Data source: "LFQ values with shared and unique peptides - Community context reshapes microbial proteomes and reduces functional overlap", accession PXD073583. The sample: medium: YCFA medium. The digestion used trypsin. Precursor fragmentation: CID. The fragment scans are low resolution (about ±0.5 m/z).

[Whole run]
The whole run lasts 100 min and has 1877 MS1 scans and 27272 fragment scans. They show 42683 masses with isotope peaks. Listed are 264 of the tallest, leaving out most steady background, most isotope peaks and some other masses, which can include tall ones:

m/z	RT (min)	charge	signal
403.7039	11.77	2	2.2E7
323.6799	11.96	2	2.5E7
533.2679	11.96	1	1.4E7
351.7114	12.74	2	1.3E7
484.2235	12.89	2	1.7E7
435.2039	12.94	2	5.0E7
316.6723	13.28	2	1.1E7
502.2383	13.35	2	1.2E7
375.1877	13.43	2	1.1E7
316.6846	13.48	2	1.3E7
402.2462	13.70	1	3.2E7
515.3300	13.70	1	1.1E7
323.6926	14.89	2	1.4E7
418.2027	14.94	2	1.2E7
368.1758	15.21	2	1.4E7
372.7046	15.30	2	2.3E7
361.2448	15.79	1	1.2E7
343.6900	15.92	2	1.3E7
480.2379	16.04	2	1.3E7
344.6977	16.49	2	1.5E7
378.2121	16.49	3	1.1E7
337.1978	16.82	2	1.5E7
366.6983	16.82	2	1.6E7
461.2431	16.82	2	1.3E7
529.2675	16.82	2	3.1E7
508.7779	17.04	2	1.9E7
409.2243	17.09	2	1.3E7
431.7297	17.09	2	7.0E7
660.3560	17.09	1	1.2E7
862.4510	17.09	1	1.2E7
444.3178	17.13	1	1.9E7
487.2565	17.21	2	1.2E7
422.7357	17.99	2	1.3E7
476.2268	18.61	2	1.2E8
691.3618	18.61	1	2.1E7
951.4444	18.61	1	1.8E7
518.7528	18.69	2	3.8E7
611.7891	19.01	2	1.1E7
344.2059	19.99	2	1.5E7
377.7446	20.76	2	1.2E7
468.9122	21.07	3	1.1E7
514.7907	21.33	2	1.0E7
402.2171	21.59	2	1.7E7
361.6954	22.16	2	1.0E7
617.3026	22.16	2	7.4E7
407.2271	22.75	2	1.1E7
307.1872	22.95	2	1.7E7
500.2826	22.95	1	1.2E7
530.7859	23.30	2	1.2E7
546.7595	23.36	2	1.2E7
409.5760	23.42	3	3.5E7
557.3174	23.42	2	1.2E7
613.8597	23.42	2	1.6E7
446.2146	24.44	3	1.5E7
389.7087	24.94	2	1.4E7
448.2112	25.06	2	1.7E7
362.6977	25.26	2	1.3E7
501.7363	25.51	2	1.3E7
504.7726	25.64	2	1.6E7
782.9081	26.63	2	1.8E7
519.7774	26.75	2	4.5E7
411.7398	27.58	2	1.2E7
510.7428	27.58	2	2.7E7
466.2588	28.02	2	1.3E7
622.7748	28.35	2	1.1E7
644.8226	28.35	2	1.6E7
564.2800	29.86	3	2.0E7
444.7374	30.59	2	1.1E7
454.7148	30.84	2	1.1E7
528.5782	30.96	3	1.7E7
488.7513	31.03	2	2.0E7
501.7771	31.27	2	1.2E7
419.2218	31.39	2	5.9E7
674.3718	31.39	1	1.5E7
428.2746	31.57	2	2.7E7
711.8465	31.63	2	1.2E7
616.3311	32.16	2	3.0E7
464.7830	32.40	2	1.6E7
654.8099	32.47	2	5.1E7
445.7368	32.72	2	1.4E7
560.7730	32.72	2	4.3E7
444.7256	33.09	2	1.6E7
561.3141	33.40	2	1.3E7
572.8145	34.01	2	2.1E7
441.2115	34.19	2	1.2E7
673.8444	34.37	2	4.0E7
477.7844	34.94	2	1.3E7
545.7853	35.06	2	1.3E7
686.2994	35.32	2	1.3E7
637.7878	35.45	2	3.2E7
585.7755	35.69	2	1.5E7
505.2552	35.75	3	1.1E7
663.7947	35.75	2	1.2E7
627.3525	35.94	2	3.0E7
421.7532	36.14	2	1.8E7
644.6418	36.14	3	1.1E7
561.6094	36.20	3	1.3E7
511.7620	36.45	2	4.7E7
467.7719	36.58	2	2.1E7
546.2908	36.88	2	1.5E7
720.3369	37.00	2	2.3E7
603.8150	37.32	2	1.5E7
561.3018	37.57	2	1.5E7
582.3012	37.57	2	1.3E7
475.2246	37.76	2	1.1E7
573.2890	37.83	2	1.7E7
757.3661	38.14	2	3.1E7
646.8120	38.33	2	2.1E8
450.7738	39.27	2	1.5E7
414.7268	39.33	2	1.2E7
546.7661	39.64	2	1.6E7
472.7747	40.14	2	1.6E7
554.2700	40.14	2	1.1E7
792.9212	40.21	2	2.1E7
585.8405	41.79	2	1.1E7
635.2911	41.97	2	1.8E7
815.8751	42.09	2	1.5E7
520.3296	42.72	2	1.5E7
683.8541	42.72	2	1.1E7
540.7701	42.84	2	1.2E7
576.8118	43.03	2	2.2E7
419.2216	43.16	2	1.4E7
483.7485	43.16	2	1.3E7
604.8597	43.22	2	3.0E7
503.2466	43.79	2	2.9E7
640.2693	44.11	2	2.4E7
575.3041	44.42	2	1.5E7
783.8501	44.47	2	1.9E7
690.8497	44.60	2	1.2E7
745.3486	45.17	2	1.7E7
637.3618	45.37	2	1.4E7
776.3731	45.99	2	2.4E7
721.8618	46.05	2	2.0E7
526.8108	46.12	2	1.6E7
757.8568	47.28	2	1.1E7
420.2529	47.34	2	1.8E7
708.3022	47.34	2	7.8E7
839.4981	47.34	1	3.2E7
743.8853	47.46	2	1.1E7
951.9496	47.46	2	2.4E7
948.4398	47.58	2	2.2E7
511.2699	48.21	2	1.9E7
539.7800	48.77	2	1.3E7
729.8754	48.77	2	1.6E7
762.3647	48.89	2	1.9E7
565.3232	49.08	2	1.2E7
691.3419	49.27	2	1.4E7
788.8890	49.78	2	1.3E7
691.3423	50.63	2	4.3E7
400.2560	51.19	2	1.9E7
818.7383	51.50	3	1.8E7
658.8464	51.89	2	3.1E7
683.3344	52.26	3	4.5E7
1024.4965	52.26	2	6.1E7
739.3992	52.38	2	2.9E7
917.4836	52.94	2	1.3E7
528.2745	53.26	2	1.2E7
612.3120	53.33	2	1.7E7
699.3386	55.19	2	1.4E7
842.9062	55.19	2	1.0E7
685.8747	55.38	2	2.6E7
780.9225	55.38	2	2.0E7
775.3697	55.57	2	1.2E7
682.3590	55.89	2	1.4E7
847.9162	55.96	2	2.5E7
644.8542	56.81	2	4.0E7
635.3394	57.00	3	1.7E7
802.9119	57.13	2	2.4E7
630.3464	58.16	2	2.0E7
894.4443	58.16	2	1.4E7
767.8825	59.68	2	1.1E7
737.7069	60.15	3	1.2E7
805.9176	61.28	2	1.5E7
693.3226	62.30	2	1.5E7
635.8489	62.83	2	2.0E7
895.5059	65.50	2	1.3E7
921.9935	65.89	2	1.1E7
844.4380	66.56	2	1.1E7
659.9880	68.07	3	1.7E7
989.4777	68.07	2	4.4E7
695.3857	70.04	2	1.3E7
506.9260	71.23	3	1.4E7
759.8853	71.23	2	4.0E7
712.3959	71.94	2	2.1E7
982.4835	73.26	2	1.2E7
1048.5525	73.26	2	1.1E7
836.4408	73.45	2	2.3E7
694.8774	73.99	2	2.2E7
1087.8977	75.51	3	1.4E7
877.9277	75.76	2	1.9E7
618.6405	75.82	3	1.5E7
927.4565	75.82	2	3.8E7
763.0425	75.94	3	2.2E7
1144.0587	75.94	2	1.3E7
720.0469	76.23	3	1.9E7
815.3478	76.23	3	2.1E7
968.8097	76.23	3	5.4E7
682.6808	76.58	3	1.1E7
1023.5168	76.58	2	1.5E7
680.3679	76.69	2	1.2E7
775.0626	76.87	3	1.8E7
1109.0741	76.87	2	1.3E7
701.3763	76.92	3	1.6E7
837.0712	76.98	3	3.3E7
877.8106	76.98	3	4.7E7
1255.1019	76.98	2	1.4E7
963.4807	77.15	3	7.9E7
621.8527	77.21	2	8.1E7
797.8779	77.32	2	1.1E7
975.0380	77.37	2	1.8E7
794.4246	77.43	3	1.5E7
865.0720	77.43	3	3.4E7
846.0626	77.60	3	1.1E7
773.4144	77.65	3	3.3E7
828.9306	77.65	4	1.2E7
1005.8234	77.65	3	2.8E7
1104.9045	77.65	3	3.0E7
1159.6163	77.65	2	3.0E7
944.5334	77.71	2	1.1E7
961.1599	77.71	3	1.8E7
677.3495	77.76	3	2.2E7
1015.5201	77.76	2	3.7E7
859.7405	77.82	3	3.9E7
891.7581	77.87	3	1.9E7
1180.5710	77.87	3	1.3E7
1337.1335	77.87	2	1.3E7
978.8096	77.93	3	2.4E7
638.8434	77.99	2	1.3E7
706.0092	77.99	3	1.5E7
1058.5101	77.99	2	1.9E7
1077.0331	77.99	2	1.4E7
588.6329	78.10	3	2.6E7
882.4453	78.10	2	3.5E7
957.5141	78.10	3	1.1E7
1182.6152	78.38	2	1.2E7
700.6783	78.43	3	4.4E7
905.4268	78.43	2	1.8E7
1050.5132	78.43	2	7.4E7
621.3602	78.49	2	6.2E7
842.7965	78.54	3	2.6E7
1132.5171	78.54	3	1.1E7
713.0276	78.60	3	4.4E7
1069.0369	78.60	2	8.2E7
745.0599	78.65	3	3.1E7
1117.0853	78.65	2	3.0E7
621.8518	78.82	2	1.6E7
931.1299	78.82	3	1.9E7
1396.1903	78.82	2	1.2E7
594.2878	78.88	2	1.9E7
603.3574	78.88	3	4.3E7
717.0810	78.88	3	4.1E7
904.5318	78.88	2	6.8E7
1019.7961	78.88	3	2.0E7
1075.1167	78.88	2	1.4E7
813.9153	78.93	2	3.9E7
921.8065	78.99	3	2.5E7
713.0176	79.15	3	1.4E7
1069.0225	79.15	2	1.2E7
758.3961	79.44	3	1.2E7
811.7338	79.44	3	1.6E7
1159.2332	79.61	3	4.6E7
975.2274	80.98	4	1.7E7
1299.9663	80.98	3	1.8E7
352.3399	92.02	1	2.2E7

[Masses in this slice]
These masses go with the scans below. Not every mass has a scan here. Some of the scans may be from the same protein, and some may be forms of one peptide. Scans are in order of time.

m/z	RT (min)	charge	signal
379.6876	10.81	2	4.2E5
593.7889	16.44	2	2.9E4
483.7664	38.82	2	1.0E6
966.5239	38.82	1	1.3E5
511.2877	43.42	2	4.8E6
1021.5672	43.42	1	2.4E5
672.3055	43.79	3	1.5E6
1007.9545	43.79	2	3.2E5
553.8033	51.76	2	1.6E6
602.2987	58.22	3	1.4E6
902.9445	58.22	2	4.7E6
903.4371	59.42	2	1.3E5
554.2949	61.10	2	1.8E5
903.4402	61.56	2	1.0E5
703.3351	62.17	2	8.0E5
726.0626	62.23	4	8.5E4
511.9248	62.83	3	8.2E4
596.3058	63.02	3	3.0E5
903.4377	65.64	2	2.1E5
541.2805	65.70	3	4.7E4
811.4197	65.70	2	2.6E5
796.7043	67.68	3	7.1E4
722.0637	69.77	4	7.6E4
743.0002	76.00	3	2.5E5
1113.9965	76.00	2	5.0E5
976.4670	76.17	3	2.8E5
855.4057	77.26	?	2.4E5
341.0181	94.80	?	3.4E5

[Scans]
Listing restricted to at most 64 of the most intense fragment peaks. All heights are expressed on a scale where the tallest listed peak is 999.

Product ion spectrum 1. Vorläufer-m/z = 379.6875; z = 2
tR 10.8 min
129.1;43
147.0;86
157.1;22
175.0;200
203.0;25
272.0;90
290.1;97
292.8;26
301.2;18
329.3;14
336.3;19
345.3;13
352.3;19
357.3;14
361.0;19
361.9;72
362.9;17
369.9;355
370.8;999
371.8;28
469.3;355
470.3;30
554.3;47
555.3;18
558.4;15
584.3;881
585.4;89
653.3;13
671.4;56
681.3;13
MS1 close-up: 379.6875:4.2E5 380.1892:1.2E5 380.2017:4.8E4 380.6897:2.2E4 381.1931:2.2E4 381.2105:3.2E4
Matched peaks: 129.1 -> y1-18, 147.0 -> a2 or y1, 157.1 -> b2-18, 175.0 -> b2, 272.0 -> b3-18, 290.1 -> b3, 292.8 -> y6^2+, 301.2 -> y3, 370.8 -> p-18^2+, 469.3 -> y5, 470.3 -> y5 M+1, 584.3 -> y6, 585.4 -> y6 M+1, 671.4 -> y7
Best hit: SSDPAGPK
Estimated confidence: confident, 99%

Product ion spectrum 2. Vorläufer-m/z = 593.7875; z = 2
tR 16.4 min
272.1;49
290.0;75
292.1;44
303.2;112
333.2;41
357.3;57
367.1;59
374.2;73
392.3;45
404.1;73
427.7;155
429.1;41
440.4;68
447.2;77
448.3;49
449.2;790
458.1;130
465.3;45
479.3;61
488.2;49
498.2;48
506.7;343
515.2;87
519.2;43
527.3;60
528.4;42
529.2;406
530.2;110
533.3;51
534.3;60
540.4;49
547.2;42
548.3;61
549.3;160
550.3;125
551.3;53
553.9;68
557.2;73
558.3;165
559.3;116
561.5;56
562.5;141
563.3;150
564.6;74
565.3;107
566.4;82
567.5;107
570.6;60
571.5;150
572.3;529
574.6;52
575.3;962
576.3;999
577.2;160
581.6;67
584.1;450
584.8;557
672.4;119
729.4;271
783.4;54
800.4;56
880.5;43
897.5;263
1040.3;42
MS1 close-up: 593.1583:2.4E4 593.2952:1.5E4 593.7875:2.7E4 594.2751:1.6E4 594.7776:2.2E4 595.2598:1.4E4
Compared with scan 1, this peptide measures about 428.20 Da heavier. The peaks in common include that scan's b3. Shifted by that mass, divided by the ion's charge: that scan's y3 to 729.4 (y7 here), y5 to 897.5 (y9 here), y6^2+ to 506.7 (y10^2+ here).
Matched peaks: 272.1 -> b3-18, 290.0 -> b3, 333.2 -> y3, 404.1 -> y4, 427.7 -> b9^2+, 449.2 -> y9^2+, 458.1 -> b5, 506.7 -> y10^2+, 515.2 -> b6, 557.2 -> y5-18, 558.3 -> y5-17, 575.3 -> y5, 584.8 -> p-18^2+, 672.4 -> y6, 729.4 -> y7, 800.4 -> y8, 880.5 -> y9-17, 897.5 -> y9, 1040.3 -> b11
Best hit: SSDPAGPK[Carbamyl]AADK
Estimated confidence: probable, 85%
Next best: something unlisted [unlikely, 15%]

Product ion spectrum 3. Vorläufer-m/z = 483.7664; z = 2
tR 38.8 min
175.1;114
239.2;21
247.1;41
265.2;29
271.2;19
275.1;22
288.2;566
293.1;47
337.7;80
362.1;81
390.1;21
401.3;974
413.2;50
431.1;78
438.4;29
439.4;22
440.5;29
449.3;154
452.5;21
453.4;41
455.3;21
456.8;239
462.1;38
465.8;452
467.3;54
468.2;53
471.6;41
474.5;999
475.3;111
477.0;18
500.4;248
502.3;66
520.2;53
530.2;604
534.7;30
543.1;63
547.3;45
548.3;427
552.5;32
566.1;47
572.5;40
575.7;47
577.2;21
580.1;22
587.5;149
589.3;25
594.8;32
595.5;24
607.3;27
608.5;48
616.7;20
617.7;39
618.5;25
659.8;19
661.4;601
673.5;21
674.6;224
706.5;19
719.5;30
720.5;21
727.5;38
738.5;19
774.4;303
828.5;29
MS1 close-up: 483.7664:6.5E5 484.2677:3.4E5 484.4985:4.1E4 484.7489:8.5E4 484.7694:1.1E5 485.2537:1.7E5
Matched peaks: 175.1 -> y1, 265.2 -> a2, 275.1 -> b2-18, 288.2 -> y2, 293.1 -> b2, 337.7 -> y6^2+, 362.1 -> b3-18, 401.3 -> y3, 449.3 -> b4-18, 467.3 -> b4, 474.5 -> p-18^2+, 500.4 -> y4, 548.3 -> b5-18, 587.5 -> y5, 661.4 -> b6-18, 674.6 -> y6, 774.4 -> b7-18
Best hit: EYSSVILR
Estimated confidence: confident, 99%

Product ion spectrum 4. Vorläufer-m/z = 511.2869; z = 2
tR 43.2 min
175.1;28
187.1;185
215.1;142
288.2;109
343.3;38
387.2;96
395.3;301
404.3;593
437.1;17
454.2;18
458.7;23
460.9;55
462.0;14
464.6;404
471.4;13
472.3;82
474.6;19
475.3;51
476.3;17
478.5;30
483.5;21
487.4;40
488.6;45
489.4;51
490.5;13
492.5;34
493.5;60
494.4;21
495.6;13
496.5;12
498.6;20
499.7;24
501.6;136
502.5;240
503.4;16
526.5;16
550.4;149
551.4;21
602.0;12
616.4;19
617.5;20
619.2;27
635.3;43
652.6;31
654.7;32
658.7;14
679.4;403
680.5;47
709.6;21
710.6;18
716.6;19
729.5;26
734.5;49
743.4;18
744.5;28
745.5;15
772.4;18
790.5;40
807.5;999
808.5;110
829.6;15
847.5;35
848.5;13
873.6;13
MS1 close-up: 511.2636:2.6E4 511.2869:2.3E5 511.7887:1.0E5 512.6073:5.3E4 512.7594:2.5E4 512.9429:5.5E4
Matched peaks: 175.1 -> y1, 187.1 -> a2, 215.1 -> b2, 288.2 -> y2, 343.3 -> b3, 387.2 -> y3, 395.3 -> y6-18^2+, 404.3 -> y6^2+, 460.9 -> y7^2+, 472.3 -> b4, 502.5 -> p-18^2+, 550.4 -> y4, 551.4 -> y4 M+1, 635.3 -> b5, 679.4 -> y5, 680.5 -> y5 M+1, 734.5 -> b6, 790.5 -> y6-17, 807.5 -> y6, 808.5 -> y6 M+1, 847.5 -> b7, 848.5 -> b7 M+1
Best hit: TLQEYVLR
Estimated confidence: confident, 99%

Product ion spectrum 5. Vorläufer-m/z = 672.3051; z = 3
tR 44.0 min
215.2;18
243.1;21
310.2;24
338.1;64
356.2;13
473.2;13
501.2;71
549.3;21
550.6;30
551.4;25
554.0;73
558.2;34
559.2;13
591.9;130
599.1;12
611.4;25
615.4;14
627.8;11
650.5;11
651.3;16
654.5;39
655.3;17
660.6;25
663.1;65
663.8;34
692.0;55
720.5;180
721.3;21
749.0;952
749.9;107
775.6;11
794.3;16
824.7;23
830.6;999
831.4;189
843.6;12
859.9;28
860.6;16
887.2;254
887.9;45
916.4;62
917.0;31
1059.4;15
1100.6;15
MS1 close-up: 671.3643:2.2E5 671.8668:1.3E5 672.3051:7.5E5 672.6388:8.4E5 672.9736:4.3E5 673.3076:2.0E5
Matched peaks: 243.1 -> b2, 338.1 -> b3-18, 501.2 -> b4-18, 554.0 -> y15^3+, 558.2 -> b5-18, 559.2 -> b5-18 M+1, 591.9 -> y16^3+, 654.5 -> y11-18^2+, 692.0 -> y12^2+, 720.5 -> y13^2+, 749.0 -> y14^2+, 830.6 -> y15^2+, 887.2 -> y16^2+
Best hit: ELIYGGGAYESEDSPYHK
Estimated confidence: probable, 90%

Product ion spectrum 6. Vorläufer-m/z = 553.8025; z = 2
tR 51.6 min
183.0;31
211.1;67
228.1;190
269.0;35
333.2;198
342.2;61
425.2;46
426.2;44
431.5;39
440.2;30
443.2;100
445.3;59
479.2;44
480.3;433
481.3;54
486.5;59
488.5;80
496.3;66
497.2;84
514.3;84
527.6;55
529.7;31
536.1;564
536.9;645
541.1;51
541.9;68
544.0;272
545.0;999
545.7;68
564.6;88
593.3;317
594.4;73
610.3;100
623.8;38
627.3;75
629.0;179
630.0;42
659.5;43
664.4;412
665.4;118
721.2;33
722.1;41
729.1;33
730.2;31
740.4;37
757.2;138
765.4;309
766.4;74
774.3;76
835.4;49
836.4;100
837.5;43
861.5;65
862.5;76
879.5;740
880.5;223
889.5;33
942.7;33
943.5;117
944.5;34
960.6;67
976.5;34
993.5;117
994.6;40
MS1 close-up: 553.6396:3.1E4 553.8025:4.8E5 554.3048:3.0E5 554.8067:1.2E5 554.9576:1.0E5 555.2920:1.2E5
Matched peaks: 211.1 -> b2-17, 228.1 -> b2, 333.2 -> y2, 342.2 -> b3, 425.2 -> b4-18, 440.2 -> y7^2+, 443.2 -> b4, 480.3 -> y3, 481.3 -> y3 M+1, 488.5 -> y8-18^2+, 496.3 -> b5-18, 497.2 -> b5-17 or y8^2+, 514.3 -> b5, 545.0 -> p-18^2+, 593.3 -> y4, 594.4 -> y4 M+1, 610.3 -> b6-17, 627.3 -> b6, 664.4 -> y5, 665.4 -> y5 M+1, 765.4 -> y6, 766.4 -> y6 M+1, 774.3 -> b7, 861.5 -> y7-18, 862.5 -> y7-17, 879.5 -> y7, 880.5 -> y7 M+1, 943.5 -> b8-17, 944.5 -> b8-17 M+1, 960.6 -> b8, 976.5 -> y8-17, 993.5 -> y8, 994.6 -> y8 M+1
Best hit: LNNTALFWK
Estimated confidence: confident, 99%

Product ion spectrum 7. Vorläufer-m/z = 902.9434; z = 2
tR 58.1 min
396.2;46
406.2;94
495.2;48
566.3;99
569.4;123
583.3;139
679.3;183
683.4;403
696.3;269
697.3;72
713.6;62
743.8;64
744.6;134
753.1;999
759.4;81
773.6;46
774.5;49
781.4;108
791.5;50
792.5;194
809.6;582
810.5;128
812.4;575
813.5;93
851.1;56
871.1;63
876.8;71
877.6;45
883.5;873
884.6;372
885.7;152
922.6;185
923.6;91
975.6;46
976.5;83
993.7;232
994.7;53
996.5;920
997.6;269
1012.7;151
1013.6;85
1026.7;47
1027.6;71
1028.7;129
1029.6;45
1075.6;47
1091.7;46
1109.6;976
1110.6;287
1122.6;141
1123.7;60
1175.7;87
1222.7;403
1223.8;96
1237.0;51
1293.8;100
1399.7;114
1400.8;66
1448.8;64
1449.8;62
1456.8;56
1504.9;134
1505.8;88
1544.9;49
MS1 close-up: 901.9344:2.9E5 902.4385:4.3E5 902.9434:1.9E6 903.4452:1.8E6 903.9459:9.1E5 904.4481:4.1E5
Matched peaks: 406.2 -> y4, 495.2 -> b5-17, 566.3 -> b6-17, 569.4 -> y5, 583.3 -> b6, 679.3 -> b7-17, 683.4 -> y6, 696.3 -> b7, 697.3 -> b7 M+1, 753.1 -> y14^2+, 791.5 -> b8-18, 792.5 -> b8-17, 809.6 -> b8, 810.5 -> b8 M+1, 812.4 -> y7, 813.5 -> y7 M+1, 883.5 -> y8, 884.6 -> y8 M+1, 922.6 -> b9, 923.6 -> b9 M+1, 975.6 -> b10-18, 976.5 -> b10-17, 993.7 -> b10, 994.7 -> b10 M+1, 996.5 -> y9, 997.6 -> y9 M+1, 1091.7 -> y10-18, 1109.6 -> y10, 1110.6 -> y10 M+1, 1122.6 -> b11, 1123.7 -> b11 M+1, 1222.7 -> y11, 1223.8 -> y11 M+1, 1293.8 -> y12, 1399.7 -> b13, 1400.8 -> b13 M+1, 1456.8 -> b14, 1504.9 -> y14, 1505.8 -> y14 M+1
Best hit: DANPNAIILAENYGSSR
Estimated confidence: confident, 99%

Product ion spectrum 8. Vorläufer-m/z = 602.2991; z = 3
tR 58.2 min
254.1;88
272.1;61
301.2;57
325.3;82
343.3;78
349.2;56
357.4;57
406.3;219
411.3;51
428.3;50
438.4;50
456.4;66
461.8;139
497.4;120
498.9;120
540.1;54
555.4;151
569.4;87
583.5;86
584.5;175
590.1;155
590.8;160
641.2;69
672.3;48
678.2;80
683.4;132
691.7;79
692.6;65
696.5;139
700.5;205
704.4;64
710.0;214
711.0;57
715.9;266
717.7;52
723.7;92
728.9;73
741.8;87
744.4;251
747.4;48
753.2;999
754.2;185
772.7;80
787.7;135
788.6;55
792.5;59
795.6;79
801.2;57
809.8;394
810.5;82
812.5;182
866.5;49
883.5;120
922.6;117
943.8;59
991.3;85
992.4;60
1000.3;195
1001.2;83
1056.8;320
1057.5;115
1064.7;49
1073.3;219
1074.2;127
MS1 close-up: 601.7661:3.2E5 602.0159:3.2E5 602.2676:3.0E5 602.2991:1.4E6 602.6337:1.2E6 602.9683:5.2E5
Same neutral mass as scan 7, in a different charge state and at about the same time. Recurring here: scan 7's b7, b9, y4, y5, y6, y7, y8 and y14^2+.
Matched peaks: 301.2 -> b3, 406.3 -> y4, 461.8 -> b9^2+, 497.4 -> b10^2+, 498.9 -> y9^2+, 555.4 -> y10^2+, 569.4 -> y5, 583.5 -> b6, 683.4 -> y6, 696.5 -> b7, 700.5 -> b13^2+, 704.4 -> y13^2+, 728.9 -> b14^2+, 753.2 -> y14^2+, 772.7 -> b15^2+, 792.5 -> b8-17, 809.8 -> y15^2+, 812.5 -> y7, 866.5 -> y8-17, 883.5 -> y8, 922.6 -> b9
Best hit: DANPNAIILAENYGSSR
Estimated confidence: confident, 99%

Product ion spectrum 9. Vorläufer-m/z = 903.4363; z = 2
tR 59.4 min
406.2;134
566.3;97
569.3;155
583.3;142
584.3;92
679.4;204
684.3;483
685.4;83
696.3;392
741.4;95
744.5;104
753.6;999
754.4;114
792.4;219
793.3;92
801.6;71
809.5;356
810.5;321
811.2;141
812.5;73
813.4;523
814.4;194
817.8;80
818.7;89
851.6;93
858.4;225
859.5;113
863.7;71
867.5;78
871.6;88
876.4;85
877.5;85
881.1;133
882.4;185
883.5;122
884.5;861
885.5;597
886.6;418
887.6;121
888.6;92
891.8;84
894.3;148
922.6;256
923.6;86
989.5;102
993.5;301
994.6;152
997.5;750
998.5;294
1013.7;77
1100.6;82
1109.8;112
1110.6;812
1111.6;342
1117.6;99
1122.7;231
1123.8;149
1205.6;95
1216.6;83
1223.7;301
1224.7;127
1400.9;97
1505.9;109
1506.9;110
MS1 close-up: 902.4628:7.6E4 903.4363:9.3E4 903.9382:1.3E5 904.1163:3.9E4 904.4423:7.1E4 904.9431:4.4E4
Relative to scan 8, the neutral mass is about 0.98 Da heavier. Recurring here: that scan's b6, b7, b9, y4, y5 and y14^2+.
Matched peaks: 406.2 -> y4, 566.3 -> b6-17, 569.3 -> y5, 583.3 -> b6, 679.4 -> b7-17, 684.3 -> y6, 685.4 -> y6 M+1, 696.3 -> b7, 753.6 -> y14^2+, 792.4 -> b8-17, 793.3 -> b8-17 M+1, 801.6 -> y15-18^2+, 809.5 -> b8, 813.4 -> y7, 814.4 -> y7 M+1, 867.5 -> y8-17, 884.5 -> y8, 885.5 -> y8 M+1, 922.6 -> b9, 923.6 -> b9 M+1, 993.5 -> b10, 994.6 -> b10 M+1, 997.5 -> y9, 998.5 -> y9 M+1, 1110.6 -> y10, 1111.6 -> y10 M+1, 1122.7 -> b11, 1123.8 -> b11 M+1, 1223.7 -> y11, 1224.7 -> y11 M+1, 1400.9 -> b13, 1505.9 -> y14, 1506.9 -> y14 M+1
Best hit: DANPNAIILAEN[Deamidated]YGSSR
Estimated confidence: confident, 99%

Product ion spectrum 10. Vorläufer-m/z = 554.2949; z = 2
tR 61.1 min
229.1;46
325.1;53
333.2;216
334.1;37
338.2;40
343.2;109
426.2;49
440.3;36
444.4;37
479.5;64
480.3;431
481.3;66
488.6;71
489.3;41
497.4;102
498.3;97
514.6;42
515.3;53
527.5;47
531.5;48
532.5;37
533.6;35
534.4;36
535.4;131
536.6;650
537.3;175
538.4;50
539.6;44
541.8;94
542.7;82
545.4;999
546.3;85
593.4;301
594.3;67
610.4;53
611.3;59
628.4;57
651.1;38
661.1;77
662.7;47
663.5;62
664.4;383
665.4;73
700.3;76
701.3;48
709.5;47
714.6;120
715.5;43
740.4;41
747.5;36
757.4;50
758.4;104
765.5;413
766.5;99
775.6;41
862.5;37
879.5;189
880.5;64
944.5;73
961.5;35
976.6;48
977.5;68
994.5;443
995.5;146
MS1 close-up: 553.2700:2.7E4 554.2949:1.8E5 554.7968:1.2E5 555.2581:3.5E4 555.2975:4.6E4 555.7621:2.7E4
Compared with scan 6, the neutral mass is about 0.98 Da heavier. Shared peaks include scan 6's y2, y3, y4, y5, y6, y7 and y7^2+.
Matched peaks: 229.1 -> b2, 325.1 -> b3-18, 333.2 -> y2, 343.2 -> b3, 426.2 -> b4-18, 440.3 -> y7^2+, 480.3 -> y3, 481.3 -> y3 M+1, 515.3 -> b5, 545.4 -> p-18^2+, 593.4 -> y4, 594.3 -> y4 M+1, 610.4 -> b6-18, 611.3 -> b6-17, 628.4 -> b6, 664.4 -> y5, 665.4 -> y5 M+1, 757.4 -> b7-18, 758.4 -> b7-17, 765.5 -> y6, 766.5 -> y6 M+1, 775.6 -> b7, 862.5 -> y7-17, 879.5 -> y7, 880.5 -> y7 M+1, 944.5 -> b8-17, 961.5 -> b8, 976.6 -> y8-18, 977.5 -> y8-17, 994.5 -> y8, 995.5 -> y8 M+1
Best hit: LN[Deamidated]NTALFWK
Estimated confidence: confident, 99%

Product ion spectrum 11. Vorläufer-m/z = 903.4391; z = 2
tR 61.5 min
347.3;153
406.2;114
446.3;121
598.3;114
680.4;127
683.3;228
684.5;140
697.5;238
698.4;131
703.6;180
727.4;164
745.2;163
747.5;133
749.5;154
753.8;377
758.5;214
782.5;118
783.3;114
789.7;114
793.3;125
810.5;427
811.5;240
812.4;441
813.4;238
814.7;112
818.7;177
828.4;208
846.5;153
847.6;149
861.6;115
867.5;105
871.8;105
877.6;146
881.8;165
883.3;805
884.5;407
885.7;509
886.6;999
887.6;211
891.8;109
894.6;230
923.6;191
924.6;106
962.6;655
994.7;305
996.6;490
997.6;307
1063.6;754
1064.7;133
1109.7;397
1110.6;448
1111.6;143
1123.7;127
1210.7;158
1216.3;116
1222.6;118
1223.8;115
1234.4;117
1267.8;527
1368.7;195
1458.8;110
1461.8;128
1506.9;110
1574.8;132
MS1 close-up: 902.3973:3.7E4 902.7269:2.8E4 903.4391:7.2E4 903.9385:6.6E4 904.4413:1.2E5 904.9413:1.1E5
Against scan 8, the neutral mass is about 0.99 Da heavier. Recurring here: scan 8's y4, y6, y7 and y8.
Matched peaks: 406.2 -> y4, 680.4 -> b7-17, 683.3 -> y6, 697.5 -> b7, 698.4 -> b7 M+1, 753.8 -> y14^2+, 782.5 -> a8, 810.5 -> b8, 811.5 -> b8 M+1, 812.4 -> y7, 813.4 -> y7 M+1, 883.3 -> y8, 884.5 -> y8 M+1, 894.6 -> p-18^2+, 923.6 -> b9, 924.6 -> b9 M+1, 994.7 -> b10, 996.6 -> y9, 997.6 -> y9 M+1, 1109.7 -> y10, 1123.7 -> b11, 1222.6 -> y11
Best hit: DANPN[Deamidated]AIILAENYGSSR
Estimated confidence: probable, 85%
Next best: DAN[Deamidated]PNAIILAENYGSSR [unlikely, 10%]
These differ only in where the modification sits.

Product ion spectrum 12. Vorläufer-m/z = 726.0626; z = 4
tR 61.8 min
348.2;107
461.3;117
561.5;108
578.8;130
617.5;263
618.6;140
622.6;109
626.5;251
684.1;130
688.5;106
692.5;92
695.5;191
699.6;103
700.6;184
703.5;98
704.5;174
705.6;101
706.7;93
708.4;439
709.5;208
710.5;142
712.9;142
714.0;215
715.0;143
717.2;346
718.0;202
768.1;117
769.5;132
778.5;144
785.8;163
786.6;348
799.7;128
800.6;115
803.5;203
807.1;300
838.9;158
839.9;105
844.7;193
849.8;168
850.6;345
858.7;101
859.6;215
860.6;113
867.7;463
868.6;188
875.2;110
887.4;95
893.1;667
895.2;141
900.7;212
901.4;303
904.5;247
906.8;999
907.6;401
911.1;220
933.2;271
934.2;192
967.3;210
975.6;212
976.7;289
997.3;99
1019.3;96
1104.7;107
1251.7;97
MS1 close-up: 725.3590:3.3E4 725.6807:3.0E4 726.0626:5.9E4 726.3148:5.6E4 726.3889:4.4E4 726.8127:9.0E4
Matched peaks: 561.5 -> y9^2+, 717.2 -> b13^2+, 785.8 -> y13^2+, 803.5 -> b8, 867.7 -> y14^2+, 906.8 -> y23^3+, 976.7 -> y16^2+
Best hit: AIGENFGNFSMYTSM[Oxidation]NQLDNHDHSR
Estimated confidence: likely, 70%
Next best: AIGENFGNFSM[Oxidation]YTSMNQLDNHDHSR [unlikely, 25%]
These differ only in where the modification sits.

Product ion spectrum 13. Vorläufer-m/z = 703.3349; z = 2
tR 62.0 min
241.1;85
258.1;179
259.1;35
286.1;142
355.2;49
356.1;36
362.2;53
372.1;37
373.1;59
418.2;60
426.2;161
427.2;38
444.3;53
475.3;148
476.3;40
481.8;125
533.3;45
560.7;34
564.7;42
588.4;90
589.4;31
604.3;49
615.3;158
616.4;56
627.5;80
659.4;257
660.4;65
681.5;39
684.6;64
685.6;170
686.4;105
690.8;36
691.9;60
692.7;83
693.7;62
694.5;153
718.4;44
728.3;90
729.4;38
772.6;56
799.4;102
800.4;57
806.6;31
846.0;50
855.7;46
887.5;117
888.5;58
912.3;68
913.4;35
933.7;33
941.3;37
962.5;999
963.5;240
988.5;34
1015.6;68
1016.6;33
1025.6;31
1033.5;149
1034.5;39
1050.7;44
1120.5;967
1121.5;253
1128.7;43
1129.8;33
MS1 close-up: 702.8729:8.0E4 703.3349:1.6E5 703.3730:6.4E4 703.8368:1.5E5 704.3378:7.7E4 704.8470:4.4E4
Matched peaks: 258.1 -> a2, 286.1 -> b2, 355.2 -> b3-18, 373.1 -> b3, 418.2 -> y3, 426.2 -> b4-18, 427.2 -> b4-18 M+1, 444.3 -> b4, 481.8 -> y8^2+, 533.3 -> y4, 604.3 -> y5, 694.5 -> p-18^2+, 718.4 -> y6, 962.5 -> y8, 963.5 -> y8 M+1, 988.5 -> b9, 1015.6 -> y9-18, 1033.5 -> y9, 1034.5 -> y9 M+1, 1120.5 -> y10, 1121.5 -> y10 M+1
Best hit: WVSAPFNADGWR
Estimated confidence: confident, 98%

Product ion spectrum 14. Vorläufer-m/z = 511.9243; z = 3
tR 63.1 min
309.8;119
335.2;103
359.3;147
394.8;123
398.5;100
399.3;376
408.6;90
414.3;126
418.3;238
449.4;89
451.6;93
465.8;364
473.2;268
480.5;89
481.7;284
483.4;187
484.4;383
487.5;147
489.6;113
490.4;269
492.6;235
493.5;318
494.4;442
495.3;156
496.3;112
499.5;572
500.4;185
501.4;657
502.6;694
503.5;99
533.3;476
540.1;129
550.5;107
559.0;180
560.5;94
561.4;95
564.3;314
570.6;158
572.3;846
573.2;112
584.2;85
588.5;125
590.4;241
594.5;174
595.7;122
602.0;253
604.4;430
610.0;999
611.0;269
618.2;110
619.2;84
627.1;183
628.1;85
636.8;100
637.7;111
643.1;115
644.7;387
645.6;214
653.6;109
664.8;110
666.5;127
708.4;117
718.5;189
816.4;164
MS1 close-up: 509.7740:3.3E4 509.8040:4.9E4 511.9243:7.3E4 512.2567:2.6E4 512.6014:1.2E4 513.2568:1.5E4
Compared with scan 13, the neutral mass is about 128.10 Da heavier. The peaks in common include that scan's y3, y4, y5 and y6. Shifted by that mass: scan 13's b2 to 414.3 (b3 here), b4 to 572.3 (b5 here).
Matched peaks: 335.2 -> b6^2+, 414.3 -> b3, 418.3 -> y3, 465.8 -> b8^2+, 501.4 -> b4 or b9^2+, 533.3 -> y4, 559.0 -> b10^2+, 572.3 -> b5, 573.2 -> b5 M+1, 604.4 -> y5, 718.5 -> y6, 816.4 -> b7
Best hit: KWVSAPFNADGWR
Estimated confidence: confident, 99%

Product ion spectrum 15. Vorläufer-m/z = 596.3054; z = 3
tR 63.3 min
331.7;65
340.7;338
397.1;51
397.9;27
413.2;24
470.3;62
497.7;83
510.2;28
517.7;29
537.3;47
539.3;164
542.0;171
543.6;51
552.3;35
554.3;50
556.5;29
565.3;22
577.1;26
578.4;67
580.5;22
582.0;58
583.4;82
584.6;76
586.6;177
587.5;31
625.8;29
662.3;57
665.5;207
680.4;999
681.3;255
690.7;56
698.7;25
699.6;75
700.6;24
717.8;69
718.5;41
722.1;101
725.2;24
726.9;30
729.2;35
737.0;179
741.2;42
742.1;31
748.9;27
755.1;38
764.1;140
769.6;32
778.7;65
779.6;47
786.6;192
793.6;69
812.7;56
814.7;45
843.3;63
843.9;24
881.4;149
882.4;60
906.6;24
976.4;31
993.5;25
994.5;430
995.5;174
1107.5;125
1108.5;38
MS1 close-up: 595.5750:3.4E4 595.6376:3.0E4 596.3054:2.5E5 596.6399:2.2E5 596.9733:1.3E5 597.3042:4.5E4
Matched peaks: 340.7 -> y6^2+, 413.2 -> y3, 470.3 -> y4, 497.7 -> b9^2+, 537.3 -> b4, 542.0 -> y15^3+, 554.3 -> b10^2+, 565.3 -> y5-18, 583.4 -> y5, 680.4 -> y6, 681.3 -> y6 M+1, 699.6 -> y13^2+, 764.1 -> y14^2+, 793.6 -> y7, 881.4 -> b8, 882.4 -> b8 M+1, 906.6 -> y8, 994.5 -> b9, 995.5 -> b9 M+1, 1107.5 -> b10, 1108.5 -> b10 M+1
Best hit: YPEFTDGALIPLGEHK
Estimated confidence: confident, 99%

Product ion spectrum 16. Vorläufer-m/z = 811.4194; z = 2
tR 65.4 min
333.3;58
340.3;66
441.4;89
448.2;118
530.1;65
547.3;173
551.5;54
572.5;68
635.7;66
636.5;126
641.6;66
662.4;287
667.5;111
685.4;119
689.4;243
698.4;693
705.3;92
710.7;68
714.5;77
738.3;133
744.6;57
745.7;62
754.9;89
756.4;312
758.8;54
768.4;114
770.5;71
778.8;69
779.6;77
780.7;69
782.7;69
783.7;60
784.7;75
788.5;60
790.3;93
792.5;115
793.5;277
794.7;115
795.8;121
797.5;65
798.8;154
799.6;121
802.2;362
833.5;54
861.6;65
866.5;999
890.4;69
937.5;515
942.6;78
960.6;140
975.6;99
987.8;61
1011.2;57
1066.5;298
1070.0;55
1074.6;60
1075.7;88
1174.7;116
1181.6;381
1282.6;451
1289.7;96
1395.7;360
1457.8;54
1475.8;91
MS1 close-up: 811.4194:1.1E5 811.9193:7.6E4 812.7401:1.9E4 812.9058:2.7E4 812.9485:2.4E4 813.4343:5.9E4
Matched peaks: 333.3 -> y3, 340.3 -> b3, 441.4 -> b4, 448.2 -> y4, 547.3 -> y5, 662.4 -> y6, 667.5 -> b6-18, 685.4 -> b6, 689.4 -> y13-18^2+, 698.4 -> y13^2+, 754.9 -> y14^2+, 756.4 -> b7, 802.2 -> p-18^2+, 866.5 -> y8, 937.5 -> y9, 942.6 -> b9-18, 960.6 -> b9, 1066.5 -> y10, 1075.7 -> b10, 1174.7 -> b11, 1181.6 -> y11, 1282.6 -> y12, 1289.7 -> b12, 1395.7 -> y13, 1457.8 -> b14-18, 1475.8 -> b14
Best hit: LILTDEAGFDVDSVK
Estimated confidence: confident, 99%

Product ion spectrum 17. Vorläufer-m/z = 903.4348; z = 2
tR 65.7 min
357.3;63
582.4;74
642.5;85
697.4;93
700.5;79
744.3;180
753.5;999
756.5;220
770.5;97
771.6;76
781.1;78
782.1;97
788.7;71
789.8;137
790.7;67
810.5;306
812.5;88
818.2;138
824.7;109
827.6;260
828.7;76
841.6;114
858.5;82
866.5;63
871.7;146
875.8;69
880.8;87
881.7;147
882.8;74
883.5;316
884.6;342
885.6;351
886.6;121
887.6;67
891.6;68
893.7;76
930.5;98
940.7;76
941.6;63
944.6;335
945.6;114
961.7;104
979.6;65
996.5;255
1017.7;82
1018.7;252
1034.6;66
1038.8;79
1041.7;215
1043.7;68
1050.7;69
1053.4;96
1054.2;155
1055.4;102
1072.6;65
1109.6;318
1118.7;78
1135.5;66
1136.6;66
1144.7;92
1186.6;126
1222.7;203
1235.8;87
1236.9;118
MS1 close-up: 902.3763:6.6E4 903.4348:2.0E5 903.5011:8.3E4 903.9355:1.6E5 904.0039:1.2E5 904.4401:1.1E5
Same precursor as scan 11, but 4 min later. The peaks in common include that scan's b7, b8, y7, y8, y9, y10, y11 and y14^2+.
Matched peaks: 697.4 -> b7, 753.5 -> y14^2+, 810.5 -> b8, 812.5 -> y7, 883.5 -> y8, 996.5 -> y9, 1109.6 -> y10, 1222.7 -> y11
Best hit: DANPN[Deamidated]AIILAENYGSSR
Estimated confidence: likely, 75%
Next best: something unlisted [unlikely, 25%]

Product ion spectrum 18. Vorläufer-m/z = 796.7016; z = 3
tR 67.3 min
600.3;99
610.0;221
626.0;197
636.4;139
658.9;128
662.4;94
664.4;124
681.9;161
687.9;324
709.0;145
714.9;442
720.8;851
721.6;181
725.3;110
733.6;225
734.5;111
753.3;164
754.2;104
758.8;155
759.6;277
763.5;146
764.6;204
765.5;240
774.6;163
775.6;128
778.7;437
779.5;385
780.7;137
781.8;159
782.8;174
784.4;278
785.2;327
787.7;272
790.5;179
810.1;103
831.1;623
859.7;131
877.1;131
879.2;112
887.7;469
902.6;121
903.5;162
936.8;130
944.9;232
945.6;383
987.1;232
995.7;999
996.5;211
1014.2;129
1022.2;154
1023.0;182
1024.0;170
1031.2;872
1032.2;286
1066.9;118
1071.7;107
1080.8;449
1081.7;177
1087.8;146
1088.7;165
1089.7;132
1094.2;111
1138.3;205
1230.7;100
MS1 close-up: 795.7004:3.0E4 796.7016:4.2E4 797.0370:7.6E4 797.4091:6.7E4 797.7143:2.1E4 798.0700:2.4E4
Matched peaks: 687.9 -> y17^3+, 720.8 -> y18^3+, 733.6 -> y11^2+, 785.2 -> b8, 831.1 -> y13^2+, 887.7 -> y14^2+, 944.9 -> y15^2+, 995.7 -> y16^2+, 1031.2 -> y17^2+, 1080.8 -> y18^2+, 1138.3 -> b11 or y19^2+
Best hit: LDVATDLGHSESFNHEFWQR
Estimated confidence: confident, 99%

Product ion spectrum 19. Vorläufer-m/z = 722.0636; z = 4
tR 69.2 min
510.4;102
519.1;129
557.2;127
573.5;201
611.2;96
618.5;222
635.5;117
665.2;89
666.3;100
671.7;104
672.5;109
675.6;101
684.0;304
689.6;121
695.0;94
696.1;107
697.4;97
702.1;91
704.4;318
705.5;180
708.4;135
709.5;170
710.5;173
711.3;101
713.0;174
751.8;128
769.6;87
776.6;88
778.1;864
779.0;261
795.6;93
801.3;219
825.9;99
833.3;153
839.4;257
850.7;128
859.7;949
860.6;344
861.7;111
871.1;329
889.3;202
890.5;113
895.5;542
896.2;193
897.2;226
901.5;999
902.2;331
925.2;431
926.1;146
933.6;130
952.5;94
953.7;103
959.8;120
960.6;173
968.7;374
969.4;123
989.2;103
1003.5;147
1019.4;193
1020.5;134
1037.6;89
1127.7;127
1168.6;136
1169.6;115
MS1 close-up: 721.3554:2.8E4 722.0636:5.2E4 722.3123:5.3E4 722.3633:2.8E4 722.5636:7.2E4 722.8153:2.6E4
Matched peaks: 666.3 -> b12^2+, 684.0 -> y11^2+, 778.1 -> y13^2+, 825.9 -> b15^2+, 859.7 -> y14^2+, 901.5 -> y23^3+, 925.2 -> y15^2+, 968.7 -> y16^2+, 1003.5 -> b18^2+, 1127.7 -> y19^2+, 1168.6 -> b11, 1169.6 -> b11 M+1
Best hit: AIGENFGNFSMYTSMNQLDNHDHSR
Estimated confidence: confident, 99%

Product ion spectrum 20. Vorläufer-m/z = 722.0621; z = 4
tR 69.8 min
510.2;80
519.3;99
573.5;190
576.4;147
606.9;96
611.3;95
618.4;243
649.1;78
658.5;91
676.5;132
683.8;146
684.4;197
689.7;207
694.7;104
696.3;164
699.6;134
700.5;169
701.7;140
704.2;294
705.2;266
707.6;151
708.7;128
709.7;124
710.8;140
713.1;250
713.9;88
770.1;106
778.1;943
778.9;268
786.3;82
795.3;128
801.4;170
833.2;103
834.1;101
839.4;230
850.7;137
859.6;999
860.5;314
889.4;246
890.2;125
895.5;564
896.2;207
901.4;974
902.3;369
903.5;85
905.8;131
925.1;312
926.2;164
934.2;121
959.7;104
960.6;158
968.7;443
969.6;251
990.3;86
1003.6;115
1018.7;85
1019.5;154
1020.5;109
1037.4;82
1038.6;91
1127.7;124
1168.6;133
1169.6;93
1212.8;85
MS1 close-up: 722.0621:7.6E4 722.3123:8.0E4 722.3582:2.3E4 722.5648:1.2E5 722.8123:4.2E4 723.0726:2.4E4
The same precursor as scan 19. Recurring here: that scan's b11, b18^2+, y13^2+, y14^2+, y15^2+, y16^2+, y19^2+ and y23^3+.
Matched peaks: 778.1 -> y13^2+, 786.3 -> b8-17, 859.6 -> y14^2+, 901.4 -> y23^3+, 925.1 -> y15^2+, 968.7 -> y16^2+, 1003.6 -> b18^2+, 1037.4 -> b10, 1127.7 -> y19^2+, 1168.6 -> b11, 1169.6 -> b11 M+1
Best hit: AIGENFGNFSMYTSMNQLDNHDHSR
Estimated confidence: confident, 99%

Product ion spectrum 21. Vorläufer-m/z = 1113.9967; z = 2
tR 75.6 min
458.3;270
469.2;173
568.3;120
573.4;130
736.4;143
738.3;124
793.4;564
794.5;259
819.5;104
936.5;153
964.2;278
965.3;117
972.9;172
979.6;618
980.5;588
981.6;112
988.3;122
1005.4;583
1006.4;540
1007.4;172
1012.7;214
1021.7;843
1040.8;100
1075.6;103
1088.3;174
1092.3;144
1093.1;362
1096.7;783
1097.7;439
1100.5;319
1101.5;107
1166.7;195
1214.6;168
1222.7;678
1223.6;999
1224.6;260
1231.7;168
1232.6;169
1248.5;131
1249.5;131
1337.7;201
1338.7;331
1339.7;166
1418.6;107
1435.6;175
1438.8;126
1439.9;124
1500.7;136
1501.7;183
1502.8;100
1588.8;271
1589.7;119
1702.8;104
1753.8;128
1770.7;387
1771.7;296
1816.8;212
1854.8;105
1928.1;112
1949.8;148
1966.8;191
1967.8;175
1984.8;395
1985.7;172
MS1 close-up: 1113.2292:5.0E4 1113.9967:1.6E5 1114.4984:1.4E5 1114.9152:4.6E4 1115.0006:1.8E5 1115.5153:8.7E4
Matched peaks: 458.3 -> y4, 573.4 -> y5, 736.4 -> y6, 793.4 -> y7, 979.6 -> y8, 988.3 -> b8-17, 1005.4 -> b8, 1222.7 -> y10, 1248.5 -> b10, 1337.7 -> y11, 1500.7 -> y12, 1966.8 -> b16-17, 1967.8 -> b16-17 M+1
Best hit: WPQNNSYDGWWGYDTLPK
Estimated confidence: confident, 99%

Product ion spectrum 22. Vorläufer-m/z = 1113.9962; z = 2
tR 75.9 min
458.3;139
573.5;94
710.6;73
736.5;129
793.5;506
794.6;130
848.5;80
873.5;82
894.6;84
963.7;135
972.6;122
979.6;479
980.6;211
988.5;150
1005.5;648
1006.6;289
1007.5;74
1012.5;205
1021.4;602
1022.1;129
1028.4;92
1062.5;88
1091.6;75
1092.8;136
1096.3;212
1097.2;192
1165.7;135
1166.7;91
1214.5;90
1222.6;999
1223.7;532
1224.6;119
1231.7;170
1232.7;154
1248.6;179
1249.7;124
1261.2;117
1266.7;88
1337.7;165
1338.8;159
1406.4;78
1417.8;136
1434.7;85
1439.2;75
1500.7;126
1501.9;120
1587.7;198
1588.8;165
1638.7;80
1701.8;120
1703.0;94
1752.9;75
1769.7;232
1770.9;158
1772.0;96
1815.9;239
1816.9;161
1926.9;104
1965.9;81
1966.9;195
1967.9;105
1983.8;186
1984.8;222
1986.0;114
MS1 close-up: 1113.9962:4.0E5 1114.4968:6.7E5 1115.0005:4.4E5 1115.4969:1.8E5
Same precursor as scan 21 and at about the same time. The peaks in common include scan 21's y4, y5, y6, y7, y8, y10, y11 and y12.
Matched peaks: 458.3 -> y4, 573.5 -> y5, 736.5 -> y6, 793.5 -> y7, 873.5 -> b7-17, 972.6 -> y16^2+, 979.6 -> y8, 980.6 -> y8 M+1, 988.5 -> b8-17, 1005.5 -> b8, 1006.6 -> b8 M+1, 1021.4 -> y17^2+, 1062.5 -> b9, 1165.7 -> y9, 1166.7 -> y9 M+1, 1222.6 -> y10, 1223.7 -> y10 M+1, 1248.6 -> b10, 1249.7 -> b10 M+1, 1337.7 -> y11, 1338.8 -> y11 M+1, 1434.7 -> b11, 1500.7 -> y12, 1501.9 -> y12 M+1, 1587.7 -> y13, 1588.8 -> y13 M+1, 1701.8 -> y14, 1703.0 -> y14 M+1, 1752.9 -> b14-17, 1769.7 -> b14, 1770.9 -> b14 M+1, 1815.9 -> y15, 1816.9 -> y15 M+1, 1926.9 -> y16-17, 1965.9 -> b16-18, 1966.9 -> b16-17, 1967.9 -> b16-17 M+1, 1983.8 -> b16, 1984.8 -> b16 M+1
Best hit: WPQNNSYDGWWGYDTLPK
Estimated confidence: confident, 99%

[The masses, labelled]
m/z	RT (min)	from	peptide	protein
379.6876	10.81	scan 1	SSDPAGPK	Alpha-glucosidase (A0A1M5ZZ77)
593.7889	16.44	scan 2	SSDPAGPK[Carbamyl]AADK	Alpha-glucosidase (A0A1M5ZZ77)
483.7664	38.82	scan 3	EYSSVILR	Alpha-glucosidase (A0A1M5ZZ77)
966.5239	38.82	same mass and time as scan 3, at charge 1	EYSSVILR	Alpha-glucosidase (A0A1M5ZZ77)
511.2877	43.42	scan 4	TLQEYVLR	Alpha-glucosidase (A0A1M5ZZ77)
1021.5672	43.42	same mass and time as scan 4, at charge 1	TLQEYVLR	Alpha-glucosidase (A0A1M5ZZ77)
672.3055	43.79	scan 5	ELIYGGGAYESEDSPYHK	Alpha-glucosidase (A0A1M5ZZ77)
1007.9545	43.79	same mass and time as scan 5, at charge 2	ELIYGGGAYESEDSPYHK	Alpha-glucosidase (A0A1M5ZZ77)
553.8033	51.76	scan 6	LNNTALFWK	Alpha-glucosidase (A0A1M5ZZ77)
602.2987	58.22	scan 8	DANPNAIILAENYGSSR	Alpha-glucosidase (A0A1M5ZZ77)
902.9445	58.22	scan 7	DANPNAIILAENYGSSR	Alpha-glucosidase (A0A1M5ZZ77)
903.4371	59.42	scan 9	DANPNAIILAEN[Deamidated]YGSSR	Alpha-glucosidase (A0A1M5ZZ77)
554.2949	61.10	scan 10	LN[Deamidated]NTALFWK	Alpha-glucosidase (A0A1M5ZZ77)
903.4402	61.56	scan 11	DANPN[Deamidated]AIILAENYGSSR (site uncertain)	Alpha-glucosidase (A0A1M5ZZ77)
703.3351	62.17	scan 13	WVSAPFNADGWR	Alpha-glucosidase (A0A1M5ZZ77)
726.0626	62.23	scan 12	AIGENFGNFSMYTSM[Oxidation]NQLDNHDHSR (site uncertain)	Alpha-glucosidase (A0A1M5ZZ77)
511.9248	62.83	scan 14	KWVSAPFNADGWR	Alpha-glucosidase (A0A1M5ZZ77)
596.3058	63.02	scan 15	YPEFTDGALIPLGEHK	Alpha-glucosidase (A0A1M5ZZ77)
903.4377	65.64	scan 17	DANPN[Deamidated]AIILAENYGSSR (uncertain)	Alpha-glucosidase (A0A1M5ZZ77), if the peptide is right
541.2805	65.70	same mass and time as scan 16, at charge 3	LILTDEAGFDVDSVK	Alpha-glucosidase (A0A1M5ZZ77)
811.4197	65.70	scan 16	LILTDEAGFDVDSVK	Alpha-glucosidase (A0A1M5ZZ77)
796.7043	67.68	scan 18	LDVATDLGHSESFNHEFWQR	Alpha-glucosidase (A0A1M5ZZ77)
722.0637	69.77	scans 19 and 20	AIGENFGNFSMYTSMNQLDNHDHSR	Alpha-glucosidase (A0A1M5ZZ77)
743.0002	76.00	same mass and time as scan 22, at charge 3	WPQNNSYDGWWGYDTLPK	Alpha-glucosidase (A0A1M5ZZ77)
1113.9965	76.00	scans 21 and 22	WPQNNSYDGWWGYDTLPK	Alpha-glucosidase (A0A1M5ZZ77)
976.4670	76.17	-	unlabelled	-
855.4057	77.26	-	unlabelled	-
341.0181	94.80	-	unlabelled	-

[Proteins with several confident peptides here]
- Scans 1, 2, 3, 4, 5, 6, 7, 8, 9, 10, 11, 12, 13, 14, 15, 16, 18, 19, 20, 21 and 22: 14 peptides of Alpha-glucosidase (SAMN02745229_02844, A0A1M5ZZ77, Butyrivibrio fibrisolvens). These scans cover residues 312-329, 338-355, 363-370, 374-406, 413-429, 469-477, 482-506, 518-529, 595-610, 657-671 and 685-692 of its 695 residues. Scan 17 may belong here too.